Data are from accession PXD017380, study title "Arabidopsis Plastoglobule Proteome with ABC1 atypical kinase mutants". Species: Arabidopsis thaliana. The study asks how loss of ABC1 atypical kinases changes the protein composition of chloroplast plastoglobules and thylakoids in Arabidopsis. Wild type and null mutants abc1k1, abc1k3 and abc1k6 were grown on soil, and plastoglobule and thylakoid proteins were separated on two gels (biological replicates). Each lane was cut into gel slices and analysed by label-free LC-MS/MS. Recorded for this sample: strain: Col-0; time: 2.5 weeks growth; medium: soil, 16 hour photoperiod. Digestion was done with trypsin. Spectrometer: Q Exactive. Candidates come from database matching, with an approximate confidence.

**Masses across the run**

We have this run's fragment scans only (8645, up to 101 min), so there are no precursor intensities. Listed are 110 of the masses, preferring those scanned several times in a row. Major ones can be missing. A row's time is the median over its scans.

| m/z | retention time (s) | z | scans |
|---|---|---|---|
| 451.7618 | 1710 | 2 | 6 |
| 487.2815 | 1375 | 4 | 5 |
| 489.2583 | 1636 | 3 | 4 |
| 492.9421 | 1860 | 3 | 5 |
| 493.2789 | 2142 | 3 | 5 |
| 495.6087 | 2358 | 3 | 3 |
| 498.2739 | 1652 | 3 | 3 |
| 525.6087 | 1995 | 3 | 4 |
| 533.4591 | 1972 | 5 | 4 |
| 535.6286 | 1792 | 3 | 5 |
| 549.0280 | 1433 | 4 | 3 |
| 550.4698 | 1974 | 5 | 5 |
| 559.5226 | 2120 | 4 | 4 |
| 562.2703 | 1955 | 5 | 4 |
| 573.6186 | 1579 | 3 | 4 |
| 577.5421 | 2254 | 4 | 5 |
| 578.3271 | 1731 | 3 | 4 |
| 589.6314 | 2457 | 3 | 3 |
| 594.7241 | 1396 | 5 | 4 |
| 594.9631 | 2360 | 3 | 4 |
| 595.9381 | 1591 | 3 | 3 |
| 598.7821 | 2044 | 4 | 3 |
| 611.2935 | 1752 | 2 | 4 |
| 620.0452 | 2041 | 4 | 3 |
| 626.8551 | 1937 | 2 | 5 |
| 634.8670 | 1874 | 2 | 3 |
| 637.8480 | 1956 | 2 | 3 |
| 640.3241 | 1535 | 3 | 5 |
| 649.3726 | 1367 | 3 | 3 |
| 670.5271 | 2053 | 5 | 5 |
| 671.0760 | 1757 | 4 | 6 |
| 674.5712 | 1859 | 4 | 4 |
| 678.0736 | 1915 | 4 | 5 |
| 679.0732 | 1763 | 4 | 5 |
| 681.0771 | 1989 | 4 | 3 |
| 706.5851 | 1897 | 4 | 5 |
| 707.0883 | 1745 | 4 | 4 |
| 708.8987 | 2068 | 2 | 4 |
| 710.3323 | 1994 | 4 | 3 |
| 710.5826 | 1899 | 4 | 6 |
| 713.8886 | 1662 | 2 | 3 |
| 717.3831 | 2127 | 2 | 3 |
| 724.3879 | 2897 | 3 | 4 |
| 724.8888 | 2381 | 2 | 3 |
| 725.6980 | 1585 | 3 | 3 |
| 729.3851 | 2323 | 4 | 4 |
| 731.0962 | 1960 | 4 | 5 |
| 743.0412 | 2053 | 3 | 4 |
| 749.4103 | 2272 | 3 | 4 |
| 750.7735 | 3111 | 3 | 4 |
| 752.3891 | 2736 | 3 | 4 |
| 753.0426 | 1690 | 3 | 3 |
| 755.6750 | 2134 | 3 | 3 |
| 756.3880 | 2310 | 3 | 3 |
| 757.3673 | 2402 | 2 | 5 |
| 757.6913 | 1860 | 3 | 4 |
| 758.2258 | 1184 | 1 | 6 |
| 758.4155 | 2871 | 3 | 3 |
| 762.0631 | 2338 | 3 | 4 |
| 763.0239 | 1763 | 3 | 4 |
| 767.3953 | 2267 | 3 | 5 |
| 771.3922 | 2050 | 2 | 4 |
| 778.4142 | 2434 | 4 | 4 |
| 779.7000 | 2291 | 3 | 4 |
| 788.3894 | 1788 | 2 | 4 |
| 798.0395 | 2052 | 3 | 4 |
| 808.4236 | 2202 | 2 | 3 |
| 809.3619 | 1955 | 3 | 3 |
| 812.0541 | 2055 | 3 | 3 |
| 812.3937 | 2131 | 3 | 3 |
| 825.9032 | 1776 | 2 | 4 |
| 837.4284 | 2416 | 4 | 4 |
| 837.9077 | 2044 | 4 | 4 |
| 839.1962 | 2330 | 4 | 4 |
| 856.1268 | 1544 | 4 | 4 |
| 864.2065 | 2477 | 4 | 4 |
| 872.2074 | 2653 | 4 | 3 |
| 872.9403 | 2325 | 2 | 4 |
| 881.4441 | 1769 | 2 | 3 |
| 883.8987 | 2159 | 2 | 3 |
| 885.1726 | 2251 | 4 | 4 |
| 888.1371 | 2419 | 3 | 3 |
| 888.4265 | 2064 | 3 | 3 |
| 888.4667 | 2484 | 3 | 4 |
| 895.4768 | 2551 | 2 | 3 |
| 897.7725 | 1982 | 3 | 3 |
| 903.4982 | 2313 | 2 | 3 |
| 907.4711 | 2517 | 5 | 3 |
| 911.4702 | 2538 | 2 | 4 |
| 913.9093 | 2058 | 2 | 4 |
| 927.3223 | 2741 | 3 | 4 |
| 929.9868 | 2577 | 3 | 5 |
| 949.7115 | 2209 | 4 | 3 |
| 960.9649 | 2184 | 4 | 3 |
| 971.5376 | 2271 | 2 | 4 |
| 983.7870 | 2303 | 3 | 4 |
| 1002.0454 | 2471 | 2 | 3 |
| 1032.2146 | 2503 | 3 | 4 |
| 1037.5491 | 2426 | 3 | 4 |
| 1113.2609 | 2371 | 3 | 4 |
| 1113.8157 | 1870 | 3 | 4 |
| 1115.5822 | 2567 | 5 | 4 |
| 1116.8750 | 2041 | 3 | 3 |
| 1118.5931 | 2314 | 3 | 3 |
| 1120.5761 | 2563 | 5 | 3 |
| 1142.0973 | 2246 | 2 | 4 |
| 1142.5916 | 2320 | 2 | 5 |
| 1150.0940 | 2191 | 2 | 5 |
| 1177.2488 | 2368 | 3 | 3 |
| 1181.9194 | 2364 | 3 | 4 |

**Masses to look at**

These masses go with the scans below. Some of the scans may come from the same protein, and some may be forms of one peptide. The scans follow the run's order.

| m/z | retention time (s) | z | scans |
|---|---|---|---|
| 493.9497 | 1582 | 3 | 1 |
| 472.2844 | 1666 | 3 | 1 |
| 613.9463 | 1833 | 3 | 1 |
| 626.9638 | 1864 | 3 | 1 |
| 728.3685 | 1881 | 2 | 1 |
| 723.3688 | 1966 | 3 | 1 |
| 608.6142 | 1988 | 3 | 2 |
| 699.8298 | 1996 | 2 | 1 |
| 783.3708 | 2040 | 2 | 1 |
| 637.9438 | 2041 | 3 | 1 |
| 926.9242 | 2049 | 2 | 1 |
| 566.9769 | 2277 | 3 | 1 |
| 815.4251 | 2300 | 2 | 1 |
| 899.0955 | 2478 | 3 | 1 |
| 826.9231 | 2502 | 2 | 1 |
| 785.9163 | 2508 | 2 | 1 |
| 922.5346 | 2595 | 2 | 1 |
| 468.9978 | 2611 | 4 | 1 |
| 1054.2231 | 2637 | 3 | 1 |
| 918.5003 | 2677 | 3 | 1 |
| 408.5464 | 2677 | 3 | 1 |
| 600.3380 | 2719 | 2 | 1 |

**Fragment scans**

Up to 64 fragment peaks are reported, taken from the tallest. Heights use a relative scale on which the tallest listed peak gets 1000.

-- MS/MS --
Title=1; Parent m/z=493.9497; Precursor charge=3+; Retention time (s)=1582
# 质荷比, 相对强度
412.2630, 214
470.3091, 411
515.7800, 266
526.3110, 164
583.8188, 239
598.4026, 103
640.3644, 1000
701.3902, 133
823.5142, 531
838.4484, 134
Marked peaks: y7 2+ = 412.2630 | y4 = 470.3091 | y9 2+ = 526.3110 | y10 2+ = 583.8188 | y5 = 598.4026 | y11 2+ = 640.3644 | y7 = 823.5142
Candidates, best first: {"SILDNNPQKPVVR": "secure"}

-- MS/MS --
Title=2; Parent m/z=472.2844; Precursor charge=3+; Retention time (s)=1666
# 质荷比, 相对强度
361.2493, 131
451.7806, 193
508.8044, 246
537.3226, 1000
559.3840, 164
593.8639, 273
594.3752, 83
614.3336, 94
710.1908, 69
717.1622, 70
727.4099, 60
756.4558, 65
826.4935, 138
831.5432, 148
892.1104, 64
Marked peaks: y3 = 361.2493 | y8 2+ = 451.7806 | y9 2+ = 508.8044 | y10 2+ = 537.3226 | y5 = 559.3840 | y11 2+ = 593.8639 | y7 = 831.5432
Candidates, best first: {"EVLGNASK(cam)VVLTK": "favoured"}

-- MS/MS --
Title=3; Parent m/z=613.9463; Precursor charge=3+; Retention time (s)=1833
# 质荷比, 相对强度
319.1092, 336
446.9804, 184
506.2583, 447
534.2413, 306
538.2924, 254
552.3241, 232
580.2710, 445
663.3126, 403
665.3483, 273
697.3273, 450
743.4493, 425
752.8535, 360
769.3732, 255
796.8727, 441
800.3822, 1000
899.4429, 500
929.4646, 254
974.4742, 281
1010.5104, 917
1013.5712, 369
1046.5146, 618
Marked peaks: b3 = 319.1092 | y5 = 663.3126 | y11 2+ = 697.3273 | y12-NH3 2+ = 752.8535 | y13 2+ = 796.8727 | y6 = 800.3822 | y7 = 899.4429 | y8 = 1046.5146
Candidates, best first: {"C(cam)SAQSM(ox)LFVHENWSK": "secure"}

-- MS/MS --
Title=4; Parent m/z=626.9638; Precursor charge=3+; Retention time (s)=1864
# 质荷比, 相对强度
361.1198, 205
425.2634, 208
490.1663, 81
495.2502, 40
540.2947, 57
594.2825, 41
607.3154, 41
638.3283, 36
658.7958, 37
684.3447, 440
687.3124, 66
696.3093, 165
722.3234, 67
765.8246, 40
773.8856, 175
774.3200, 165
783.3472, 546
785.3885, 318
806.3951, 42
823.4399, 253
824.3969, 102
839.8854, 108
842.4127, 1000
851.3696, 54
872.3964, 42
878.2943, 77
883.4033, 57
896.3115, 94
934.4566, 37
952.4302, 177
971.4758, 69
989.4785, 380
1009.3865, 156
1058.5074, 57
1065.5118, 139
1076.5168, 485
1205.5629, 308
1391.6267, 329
Marked peaks: internal-C(pam)GE = 361.1198 | y3 = 425.2634 | internal-C(pam)GEE = 490.1663 | y9 2+ = 495.2502 | y4 = 540.2947 | y11-H2O 2+ = 594.2825 | y12-H2O 2+ = 658.7958 | y6 = 684.3447 | y13-H2O 2+ = 687.3124 | y13 2+ = 696.3093 | y14-H2O 2+ = 774.3200 | y14 2+ = 783.3472 | y7 = 785.3885 | y8-H2O = 824.3969 | y15 2+ = 839.8854 | y8 = 842.4127 | b8-H2O = 872.3964 | y16 2+ = 883.4033 | y9-H2O = 971.4758 | y9 = 989.4785 | y10-H2O = 1058.5074 | y10 = 1076.5168 | y11 = 1205.5629 | y13 = 1391.6267
Candidates, best first: {"LSIC(pam)GEESFGTGSDHIR": "probable"}

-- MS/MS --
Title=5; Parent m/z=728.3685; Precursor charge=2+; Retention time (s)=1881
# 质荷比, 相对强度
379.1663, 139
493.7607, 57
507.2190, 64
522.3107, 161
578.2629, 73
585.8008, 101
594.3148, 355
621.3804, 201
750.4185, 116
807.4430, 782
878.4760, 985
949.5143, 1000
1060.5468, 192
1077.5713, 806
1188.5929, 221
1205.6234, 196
Marked peaks: b3 = 379.1663 | b4 = 507.2190 | y4 = 522.3107 | b5 = 578.2629 | y11-H2O 2+ = 594.3148 | y5 = 621.3804 | y6 = 750.4185 | y7 = 807.4430 | y8 = 878.4760 | y9 = 949.5143 | y10-NH3 = 1060.5468 | y10 = 1077.5713 | y11-NH3 = 1188.5929 | y11 = 1205.6234
Candidates, best first: {"SYQQAAGEVFVTR": "secure"}

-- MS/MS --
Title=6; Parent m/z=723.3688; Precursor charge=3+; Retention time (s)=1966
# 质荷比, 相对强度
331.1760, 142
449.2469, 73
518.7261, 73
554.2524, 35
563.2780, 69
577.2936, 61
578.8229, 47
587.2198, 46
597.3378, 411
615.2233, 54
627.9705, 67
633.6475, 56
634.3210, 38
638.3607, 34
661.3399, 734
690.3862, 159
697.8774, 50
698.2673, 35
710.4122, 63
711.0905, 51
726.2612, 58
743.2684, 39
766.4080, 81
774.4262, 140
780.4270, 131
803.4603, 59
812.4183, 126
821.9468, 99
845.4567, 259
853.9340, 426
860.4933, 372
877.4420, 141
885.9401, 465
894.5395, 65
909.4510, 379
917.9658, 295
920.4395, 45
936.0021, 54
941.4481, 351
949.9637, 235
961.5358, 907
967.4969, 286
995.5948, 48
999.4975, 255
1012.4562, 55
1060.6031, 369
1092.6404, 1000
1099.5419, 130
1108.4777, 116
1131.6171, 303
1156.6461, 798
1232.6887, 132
Marked peaks: y5 2+ = 331.1760 | y10 2+ = 578.8229 | y5-CH4SO = 597.3378 | y16 3+ = 633.6475 | y11-H2O 2+ = 638.3607 | y5 = 661.3399 | y12 2+ = 697.8774 | y6 = 774.4262 | y14 2+ = 812.4183 | y7 = 845.4567 | y15-CH4SO 2+ = 853.9340 | y15 2+ = 885.9401 | y8-CH4SO = 894.5395 | y16-CH4SO 2+ = 917.9658 | y16-NH3 2+ = 941.4481 | y16 2+ = 949.9637 | y17-CH4SO 2+ = 967.4969 | y9-CH4SO = 995.5948 | y17 2+ = 999.4975 | b9 = 1012.4562 | y10-CH4SO = 1092.6404 | y10 = 1156.6461
Candidates, best first: {"VAVQM(ox)NDTHPTLAIPELM(ox)R": "secure"}

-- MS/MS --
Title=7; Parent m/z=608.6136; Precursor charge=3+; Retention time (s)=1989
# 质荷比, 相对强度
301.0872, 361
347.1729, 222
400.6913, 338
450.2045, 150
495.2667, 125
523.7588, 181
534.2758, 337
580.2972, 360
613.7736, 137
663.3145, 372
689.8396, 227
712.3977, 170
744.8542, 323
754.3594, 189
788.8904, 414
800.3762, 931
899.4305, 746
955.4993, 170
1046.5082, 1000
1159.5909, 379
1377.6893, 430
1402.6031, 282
Relative to scan 3, the neutral mass is about 16.00 Da lighter. Recurring here: scan 3's y5, y6, y7 and y8. Shifted by that mass, divided by the ion's charge: scan 3's y13 2+ to 788.8904.
Marked peaks: y6 2+ = 400.6913 | y8 2+ = 523.7588 | y4 = 534.2758 | y9 2+ = 580.2972 | y5 = 663.3145 | y12-NH3 2+ = 744.8542 | y13 2+ = 788.8904 | y6 = 800.3762 | y7 = 899.4305 | y8 = 1046.5082 | y9 = 1159.5909 | y11 = 1377.6893
Candidates, best first: {"C(cam)SAQSMLFVHENWSK": "secure"}

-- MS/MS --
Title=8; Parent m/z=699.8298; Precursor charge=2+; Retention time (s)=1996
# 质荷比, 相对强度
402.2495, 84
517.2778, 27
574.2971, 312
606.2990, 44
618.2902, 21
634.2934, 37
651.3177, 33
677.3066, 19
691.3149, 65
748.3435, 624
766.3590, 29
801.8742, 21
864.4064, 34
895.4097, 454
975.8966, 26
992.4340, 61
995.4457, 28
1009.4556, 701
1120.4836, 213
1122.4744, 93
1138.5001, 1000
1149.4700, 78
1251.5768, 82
Marked peaks: y3 = 402.2495 | y4 = 517.2778 | y5 = 574.2971 | b5-NH3 = 634.2934 | b5 = 651.3177 | parent-NH3 2+ = 691.3149 | y6 = 748.3435 | y7 = 895.4097 | y8-NH3 = 992.4340 | y8 = 1009.4556 | y9-H2O = 1120.4836 | y9 = 1138.5001 | y10 = 1251.5768
Candidates, best first: {"FLENFC(pam)GDQVR": "probable"}

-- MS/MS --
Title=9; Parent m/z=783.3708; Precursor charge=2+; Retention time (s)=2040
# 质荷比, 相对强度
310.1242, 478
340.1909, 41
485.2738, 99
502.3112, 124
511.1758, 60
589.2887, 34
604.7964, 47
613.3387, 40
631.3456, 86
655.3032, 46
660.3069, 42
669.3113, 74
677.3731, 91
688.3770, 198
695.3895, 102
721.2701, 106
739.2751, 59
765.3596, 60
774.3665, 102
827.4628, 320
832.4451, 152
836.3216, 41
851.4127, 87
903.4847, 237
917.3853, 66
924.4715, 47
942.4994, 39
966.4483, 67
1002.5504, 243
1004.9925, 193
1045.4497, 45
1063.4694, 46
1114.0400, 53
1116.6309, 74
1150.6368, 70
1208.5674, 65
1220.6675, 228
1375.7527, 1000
Marked peaks: y5-NH3 = 485.2738 | y11 2+ = 604.7964 | y6-H2O = 613.3387 | y6 = 631.3456 | y12-H2O 2+ = 660.3069 | y12 2+ = 669.3113 | b6-H2O = 721.2701 | b6 = 739.2751 | parent-H2O 2+ = 774.3665 | y8 = 827.4628 | b7 = 836.3216 | b8-H2O = 917.3853 | y9 = 966.4483 | y11 = 1208.5674
Candidates, best first: {"EVELEDPVENIGAK and an aluminium ion in place of three protons (+23.958 Da), position not fixed by the fragments": "uncertain"}

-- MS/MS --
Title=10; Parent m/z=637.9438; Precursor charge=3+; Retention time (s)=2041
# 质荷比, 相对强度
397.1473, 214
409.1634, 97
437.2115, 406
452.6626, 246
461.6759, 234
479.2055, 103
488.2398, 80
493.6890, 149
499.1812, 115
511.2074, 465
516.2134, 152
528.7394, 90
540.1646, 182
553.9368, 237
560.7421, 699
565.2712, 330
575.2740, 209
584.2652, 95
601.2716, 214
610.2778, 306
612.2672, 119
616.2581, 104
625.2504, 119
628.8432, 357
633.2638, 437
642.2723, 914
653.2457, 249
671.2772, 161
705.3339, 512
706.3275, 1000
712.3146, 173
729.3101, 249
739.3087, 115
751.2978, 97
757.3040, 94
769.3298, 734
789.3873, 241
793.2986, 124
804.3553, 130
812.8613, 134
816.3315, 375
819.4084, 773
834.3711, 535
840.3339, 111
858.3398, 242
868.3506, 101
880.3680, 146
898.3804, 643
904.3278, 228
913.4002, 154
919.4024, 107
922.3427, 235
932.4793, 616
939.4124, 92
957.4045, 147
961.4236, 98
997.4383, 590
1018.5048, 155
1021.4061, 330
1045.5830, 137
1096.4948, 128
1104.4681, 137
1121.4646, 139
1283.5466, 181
Marked peaks: y3 = 437.2115 | y7-H2O 2+ = 452.6626 | y7 2+ = 461.6759 | y8-CH4SO 2+ = 479.2055 | b5-NH3 = 499.1812 | y8 2+ = 511.2074 | b5 = 516.2134 | y9-CH4SO 2+ = 528.7394 | y9 2+ = 560.7421 | y4 = 565.2712 | y10-CH4SO 2+ = 610.2778 | b6-NH3 = 612.2672 | y10-H2O 2+ = 633.2638 | y10 2+ = 642.2723 | y6-CH4SO = 705.3339 | y5 = 712.3146 | y6 = 769.3298 | y13-NH3 2+ = 804.3553 | y13 2+ = 812.8613 | y7-CH4SO = 858.3398 | y7-H2O = 904.3278 | y7 = 922.3427 | y8-CH4SO = 957.4045 | y8 = 1021.4061 | y10 = 1283.5466
Candidates, best first: {"SAENNLYVVEGM(ox)QFDR plus an aluminium ion in place of three protons (+23.958 Da), site not determined": "probable"}

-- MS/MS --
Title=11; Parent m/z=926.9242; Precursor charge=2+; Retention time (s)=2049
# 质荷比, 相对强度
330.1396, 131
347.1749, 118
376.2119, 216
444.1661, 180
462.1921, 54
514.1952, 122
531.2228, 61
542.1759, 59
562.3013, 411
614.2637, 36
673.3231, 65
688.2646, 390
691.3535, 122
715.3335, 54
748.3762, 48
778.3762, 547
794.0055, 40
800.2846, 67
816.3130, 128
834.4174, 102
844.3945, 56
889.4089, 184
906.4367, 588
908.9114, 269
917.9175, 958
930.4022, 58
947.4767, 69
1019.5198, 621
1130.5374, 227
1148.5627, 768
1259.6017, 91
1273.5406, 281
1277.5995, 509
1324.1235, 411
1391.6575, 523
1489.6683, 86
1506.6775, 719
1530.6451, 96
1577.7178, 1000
Marked peaks: b3 = 347.1749 | internal-QSEW = 531.2228 | y5 = 562.3013 | b6-NH3 = 688.2646 | y7 = 778.3762 | b7-H2O = 816.3130 | y8-NH3 = 889.4089 | y8 = 906.4367 | parent-H2O 2+ = 917.9175 | y9 = 1019.5198 | y10 = 1148.5627 | y11-H2O = 1259.6017 | b11-H2O = 1273.5406 | y11 = 1277.5995 | y12 = 1391.6575 | y13-NH3 = 1489.6683 | y13 = 1506.6775 | b13-H2O = 1530.6451 | y14 = 1577.7178
Candidates, best first: {"QFADNEELQSEWASAK": "secure"}

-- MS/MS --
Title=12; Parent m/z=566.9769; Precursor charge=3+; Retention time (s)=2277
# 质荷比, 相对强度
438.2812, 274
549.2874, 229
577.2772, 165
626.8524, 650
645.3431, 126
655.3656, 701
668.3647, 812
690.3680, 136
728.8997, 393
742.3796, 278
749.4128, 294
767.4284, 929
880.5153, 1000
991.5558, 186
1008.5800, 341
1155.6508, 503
Marked peaks: y10 2+ = 626.8524 | y11 2+ = 655.3656 | y5 = 668.3647 | y12 2+ = 728.8997 | y6-H2O = 749.4128 | y6 = 767.4284 | y7 = 880.5153 | y8-NH3 = 991.5558 | y8 = 1008.5800 | y9 = 1155.6508
Candidates, best first: {"EIFGPFQIVTEYKK": "secure"}

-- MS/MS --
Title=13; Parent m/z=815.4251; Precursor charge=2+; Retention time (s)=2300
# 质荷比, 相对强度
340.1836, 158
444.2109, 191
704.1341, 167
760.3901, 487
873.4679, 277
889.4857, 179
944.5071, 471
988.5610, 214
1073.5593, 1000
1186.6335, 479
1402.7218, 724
Marked peaks: b4 = 444.2109 | y7 = 760.3901 | y8 = 873.4679 | y9 = 944.5071 | y10 = 1073.5593 | y11 = 1186.6335 | y13 = 1402.7218
Candidates, best first: {"NISELEALANAEVEK": "probable"}

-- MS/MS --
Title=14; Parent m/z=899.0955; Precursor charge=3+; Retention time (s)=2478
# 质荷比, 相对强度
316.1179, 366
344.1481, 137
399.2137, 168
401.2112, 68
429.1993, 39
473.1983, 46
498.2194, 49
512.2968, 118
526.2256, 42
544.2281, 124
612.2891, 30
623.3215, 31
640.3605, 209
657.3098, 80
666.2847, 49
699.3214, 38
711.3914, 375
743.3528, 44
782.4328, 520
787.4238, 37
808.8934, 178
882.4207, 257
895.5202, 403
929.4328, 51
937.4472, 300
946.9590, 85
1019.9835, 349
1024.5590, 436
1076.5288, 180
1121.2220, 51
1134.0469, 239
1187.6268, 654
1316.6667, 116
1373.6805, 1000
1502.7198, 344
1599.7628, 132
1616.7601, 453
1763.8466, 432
Marked peaks: b3 = 316.1179 | internal-DLD = 344.1481 | y3 = 399.2137 | b4 = 429.1993 | y4 = 512.2968 | b5-H2O = 526.2256 | b5 = 544.2281 | y5-NH3 = 623.3215 | y5 = 640.3605 | b6 = 657.3098 | y6 = 711.3914 | y13-NH3 2+ = 743.3528 | y7 = 782.4328 | y14 2+ = 808.8934 | y15 2+ = 882.4207 | y8 = 895.5202 | y16-H2O 2+ = 937.4472 | y17 2+ = 1019.9835 | y9 = 1024.5590 | y18 2+ = 1076.5288 | y19 2+ = 1134.0469 | y10 = 1187.6268 | y11 = 1316.6667 | y12 = 1373.6805 | y13 = 1502.7198 | y14-NH3 = 1599.7628 | y14 = 1616.7601 | y15 = 1763.8466
Candidates, best first: {"AEDLDLFQFNEGEYELAAQLHSR": "secure"}

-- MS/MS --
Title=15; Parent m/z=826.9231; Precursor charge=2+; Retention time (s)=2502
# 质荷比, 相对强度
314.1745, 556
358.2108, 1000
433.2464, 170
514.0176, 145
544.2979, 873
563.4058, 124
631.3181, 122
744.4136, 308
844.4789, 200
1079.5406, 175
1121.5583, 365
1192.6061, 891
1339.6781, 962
Marked peaks: b3 = 314.1745 | y3 = 358.2108 | y4 = 544.2979 | y6 = 744.4136 | y9 = 1121.5583 | y10 = 1192.6061 | y11 = 1339.6781
Candidates, best first: {"AELFADYVSIWPNK": "probable"}

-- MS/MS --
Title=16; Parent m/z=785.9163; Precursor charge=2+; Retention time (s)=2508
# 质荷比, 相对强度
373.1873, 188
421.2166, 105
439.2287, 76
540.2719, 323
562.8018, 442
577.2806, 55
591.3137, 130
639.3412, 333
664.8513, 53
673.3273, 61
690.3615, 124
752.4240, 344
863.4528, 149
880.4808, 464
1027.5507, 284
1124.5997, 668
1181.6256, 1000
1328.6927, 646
Compared with scan 12, this peptide measures about 128.09 Da lighter. Shifted by that mass: that scan's y5 to 540.2719 (y4 here), y6 to 639.3412 (y5 here), y7 to 752.4240 (y6 here), y8 to 880.4808 (y7 here), y9 to 1027.5507 (y8 here).
Marked peaks: internal-PFQ = 373.1873 | y3-H2O = 421.2166 | y4 = 540.2719 | y9 2+ = 562.8018 | y10 2+ = 591.3137 | y5 = 639.3412 | y11 2+ = 664.8513 | y6 = 752.4240 | y7-NH3 = 863.4528 | y7 = 880.4808 | y8 = 1027.5507 | y9 = 1124.5997 | y10 = 1181.6256 | y11 = 1328.6927
Candidates, best first: {"EIFGPFQIVTEYK": "secure"}

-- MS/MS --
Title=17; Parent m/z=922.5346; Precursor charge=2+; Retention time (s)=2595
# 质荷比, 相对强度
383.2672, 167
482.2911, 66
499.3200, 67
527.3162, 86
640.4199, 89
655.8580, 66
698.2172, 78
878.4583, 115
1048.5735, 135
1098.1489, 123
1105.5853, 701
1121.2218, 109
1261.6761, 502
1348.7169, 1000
Marked peaks: b6 = 640.4199 | y10 = 1048.5735 | y11 = 1105.5853 | y13 = 1261.6761
Candidates, best first: {"RLLTVGVGFGLVGTEPTK": "uncertain"}

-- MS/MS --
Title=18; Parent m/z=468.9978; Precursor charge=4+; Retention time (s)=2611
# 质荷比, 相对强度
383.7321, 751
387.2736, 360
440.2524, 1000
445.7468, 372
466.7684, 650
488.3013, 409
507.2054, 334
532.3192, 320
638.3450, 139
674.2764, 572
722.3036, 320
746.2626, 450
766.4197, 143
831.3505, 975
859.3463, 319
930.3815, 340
Marked peaks: no assignments
Candidates, best first: unknown

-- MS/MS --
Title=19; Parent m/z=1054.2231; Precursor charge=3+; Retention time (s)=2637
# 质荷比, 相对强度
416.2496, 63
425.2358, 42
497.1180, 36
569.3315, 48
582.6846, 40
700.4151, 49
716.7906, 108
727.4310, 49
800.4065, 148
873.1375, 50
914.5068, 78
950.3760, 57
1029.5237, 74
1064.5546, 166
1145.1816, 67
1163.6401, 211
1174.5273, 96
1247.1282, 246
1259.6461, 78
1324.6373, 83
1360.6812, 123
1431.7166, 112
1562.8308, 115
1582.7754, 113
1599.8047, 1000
Marked peaks: y7 = 700.4151 | y16 2+ = 800.4065 | y9 = 914.5068 | y10 = 1029.5237 | b10 = 1064.5546 | b11 = 1163.6401 | y12 = 1259.6461 | y13 = 1360.6812 | y14 = 1431.7166 | y16-NH3 = 1582.7754 | y16 = 1599.8047
Candidates, best first: {"IPIVNPATEEVIGDIPAATTEDVDVAVNAAR": "probable"}

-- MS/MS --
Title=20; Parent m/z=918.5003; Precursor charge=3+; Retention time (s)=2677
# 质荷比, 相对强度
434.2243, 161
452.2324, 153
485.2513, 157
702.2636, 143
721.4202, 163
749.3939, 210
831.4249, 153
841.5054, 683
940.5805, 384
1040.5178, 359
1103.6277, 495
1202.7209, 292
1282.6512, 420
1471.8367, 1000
Marked peaks: b4 = 452.2324 | b9 2+ = 485.2513 | b7 = 749.3939 | y7 = 841.5054 | y8 = 940.5805 | b10 = 1040.5178 | y9 = 1103.6277 | y10 = 1202.7209 | b12 = 1282.6512 | y13 = 1471.8367
Candidates, best first: {"NHSIPSIYGALEPTAVYVPIEEILK": "probable"}

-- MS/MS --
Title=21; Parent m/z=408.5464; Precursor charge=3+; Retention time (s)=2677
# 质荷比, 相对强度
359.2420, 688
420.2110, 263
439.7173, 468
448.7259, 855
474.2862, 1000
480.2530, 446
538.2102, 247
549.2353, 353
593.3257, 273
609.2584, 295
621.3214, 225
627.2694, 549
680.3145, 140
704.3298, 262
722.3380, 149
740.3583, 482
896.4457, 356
Marked peaks: y3 = 359.2420 | y7 2+ = 420.2110 | y8-H2O 2+ = 439.7173 | y8 2+ = 448.7259 | y5-H2O = 609.2584 | y5 = 627.2694 | y6-H2O = 722.3380 | y6 = 740.3583 | y8 = 896.4457
Candidates, best first: {"DLVGVLEDAIR with an aluminium ion in place of three protons (+23.958 Da) (unlocalised)": "probable"}

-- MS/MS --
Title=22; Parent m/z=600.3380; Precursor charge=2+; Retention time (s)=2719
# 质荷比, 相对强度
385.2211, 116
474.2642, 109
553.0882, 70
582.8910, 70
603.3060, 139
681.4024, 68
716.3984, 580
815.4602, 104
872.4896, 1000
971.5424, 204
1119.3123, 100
Relative to scan 21, this peptide measures about 23.96 Da lighter. Shifted by that mass: that scan's y5 to 603.3060, y6 to 716.3984, y8 to 872.4896.
Marked peaks: y4 = 474.2642 | y5 = 603.3060 | y6 = 716.3984 | y7 = 815.4602 | y8 = 872.4896 | y9 = 971.5424
Candidates, best first: {"DLVGVLEDAIR": "secure"}

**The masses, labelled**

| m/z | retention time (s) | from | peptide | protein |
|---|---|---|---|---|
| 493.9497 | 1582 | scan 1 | SILDNNPQKPVVR | PHS2 |
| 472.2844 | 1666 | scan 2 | EVLGNASK(cam)VVLTK (uncertain) | CPN60B1 (or a close relative), if the peptide is right |
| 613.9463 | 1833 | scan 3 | C(cam)SAQSM(ox)LFVHENWSK | ALDH12A1 |
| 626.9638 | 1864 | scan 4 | LSIC(pam)GEESFGTGSDHIR | PGMP |
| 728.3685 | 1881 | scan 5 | SYQQAAGEVFVTR | ALDH12A1 |
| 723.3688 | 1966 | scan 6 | VAVQM(ox)NDTHPTLAIPELM(ox)R | PHS2 |
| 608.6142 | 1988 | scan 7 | C(cam)SAQSMLFVHENWSK | ALDH12A1 |
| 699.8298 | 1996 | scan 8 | FLENFC(pam)GDQVR | ALDH12A1 |
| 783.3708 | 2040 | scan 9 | EVELEDPVENIGAK + an aluminium ion in place of three protons (+23.958 Da) (site open) (only a guess) | CPN60B1 (or a close relative), if the peptide is right |
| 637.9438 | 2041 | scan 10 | SAENNLYVVEGM(ox)QFDR and an aluminium ion in place of three protons (+23.958 Da), position not fixed by the fragments | CPN60B1 (or a close relative) |
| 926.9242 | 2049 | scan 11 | QFADNEELQSEWASAK | PHS2 |
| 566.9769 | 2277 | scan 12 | EIFGPFQIVTEYKK | ALDH12A1 |
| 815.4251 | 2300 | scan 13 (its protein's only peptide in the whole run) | NISELEALANAEVEK | PPI1 (rests on one peptide) |
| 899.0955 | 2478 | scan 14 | AEDLDLFQFNEGEYELAAQLHSR | PHS2 |
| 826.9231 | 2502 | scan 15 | AELFADYVSIWPNK | PHS2 |
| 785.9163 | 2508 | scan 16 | EIFGPFQIVTEYK | ALDH12A1 |
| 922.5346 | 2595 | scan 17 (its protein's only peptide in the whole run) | RLLTVGVGFGLVGTEPTK (uncertain) | Uncharacterized protein (A0A5S9XHE0), if the peptide is right (rests on one peptide) |
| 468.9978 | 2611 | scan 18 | unlabelled | - |
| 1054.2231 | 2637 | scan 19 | IPIVNPATEEVIGDIPAATTEDVDVAVNAAR | ALDH10A8 |
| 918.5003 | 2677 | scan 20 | NHSIPSIYGALEPTAVYVPIEEILK | ALDH12A1 |
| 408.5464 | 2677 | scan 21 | DLVGVLEDAIR and an aluminium ion in place of three protons (+23.958 Da), position not fixed by the fragments | CPN60B1 (or a close relative) |
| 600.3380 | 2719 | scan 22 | DLVGVLEDAIR | CPN60B1 (or a close relative) |

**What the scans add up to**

- Scans 1, 6, 11, 14 and 15: 5 peptides of Alpha-glucan phosphorylase 2, cytosolic (PHS2, Q9SD76). These scans cover residues 254-276, 335-353, 431-443, 468-481 and 527-542 of its 841 residues.
- Scans 3, 5, 7, 8, 12, 16 and 20: 6 peptides of Delta-1-pyrroline-5-carboxylate dehydrogenase 12A1, mitochondrial (ALDH12A1, Q8VZC3). These scans cover residues 149-161, 163-173, 336-350, 406-430 and 441-454 of its 556 residues.
- Scans 10, 21 and 22: 2 peptides of Chaperonin 60 subunit beta 1, chloroplastic (CPN60B1, P21240). These scans cover residues 236-251 and 286-296 of its 600 residues. Each could also come from a close relative. Scans 2 and 9 may belong here too.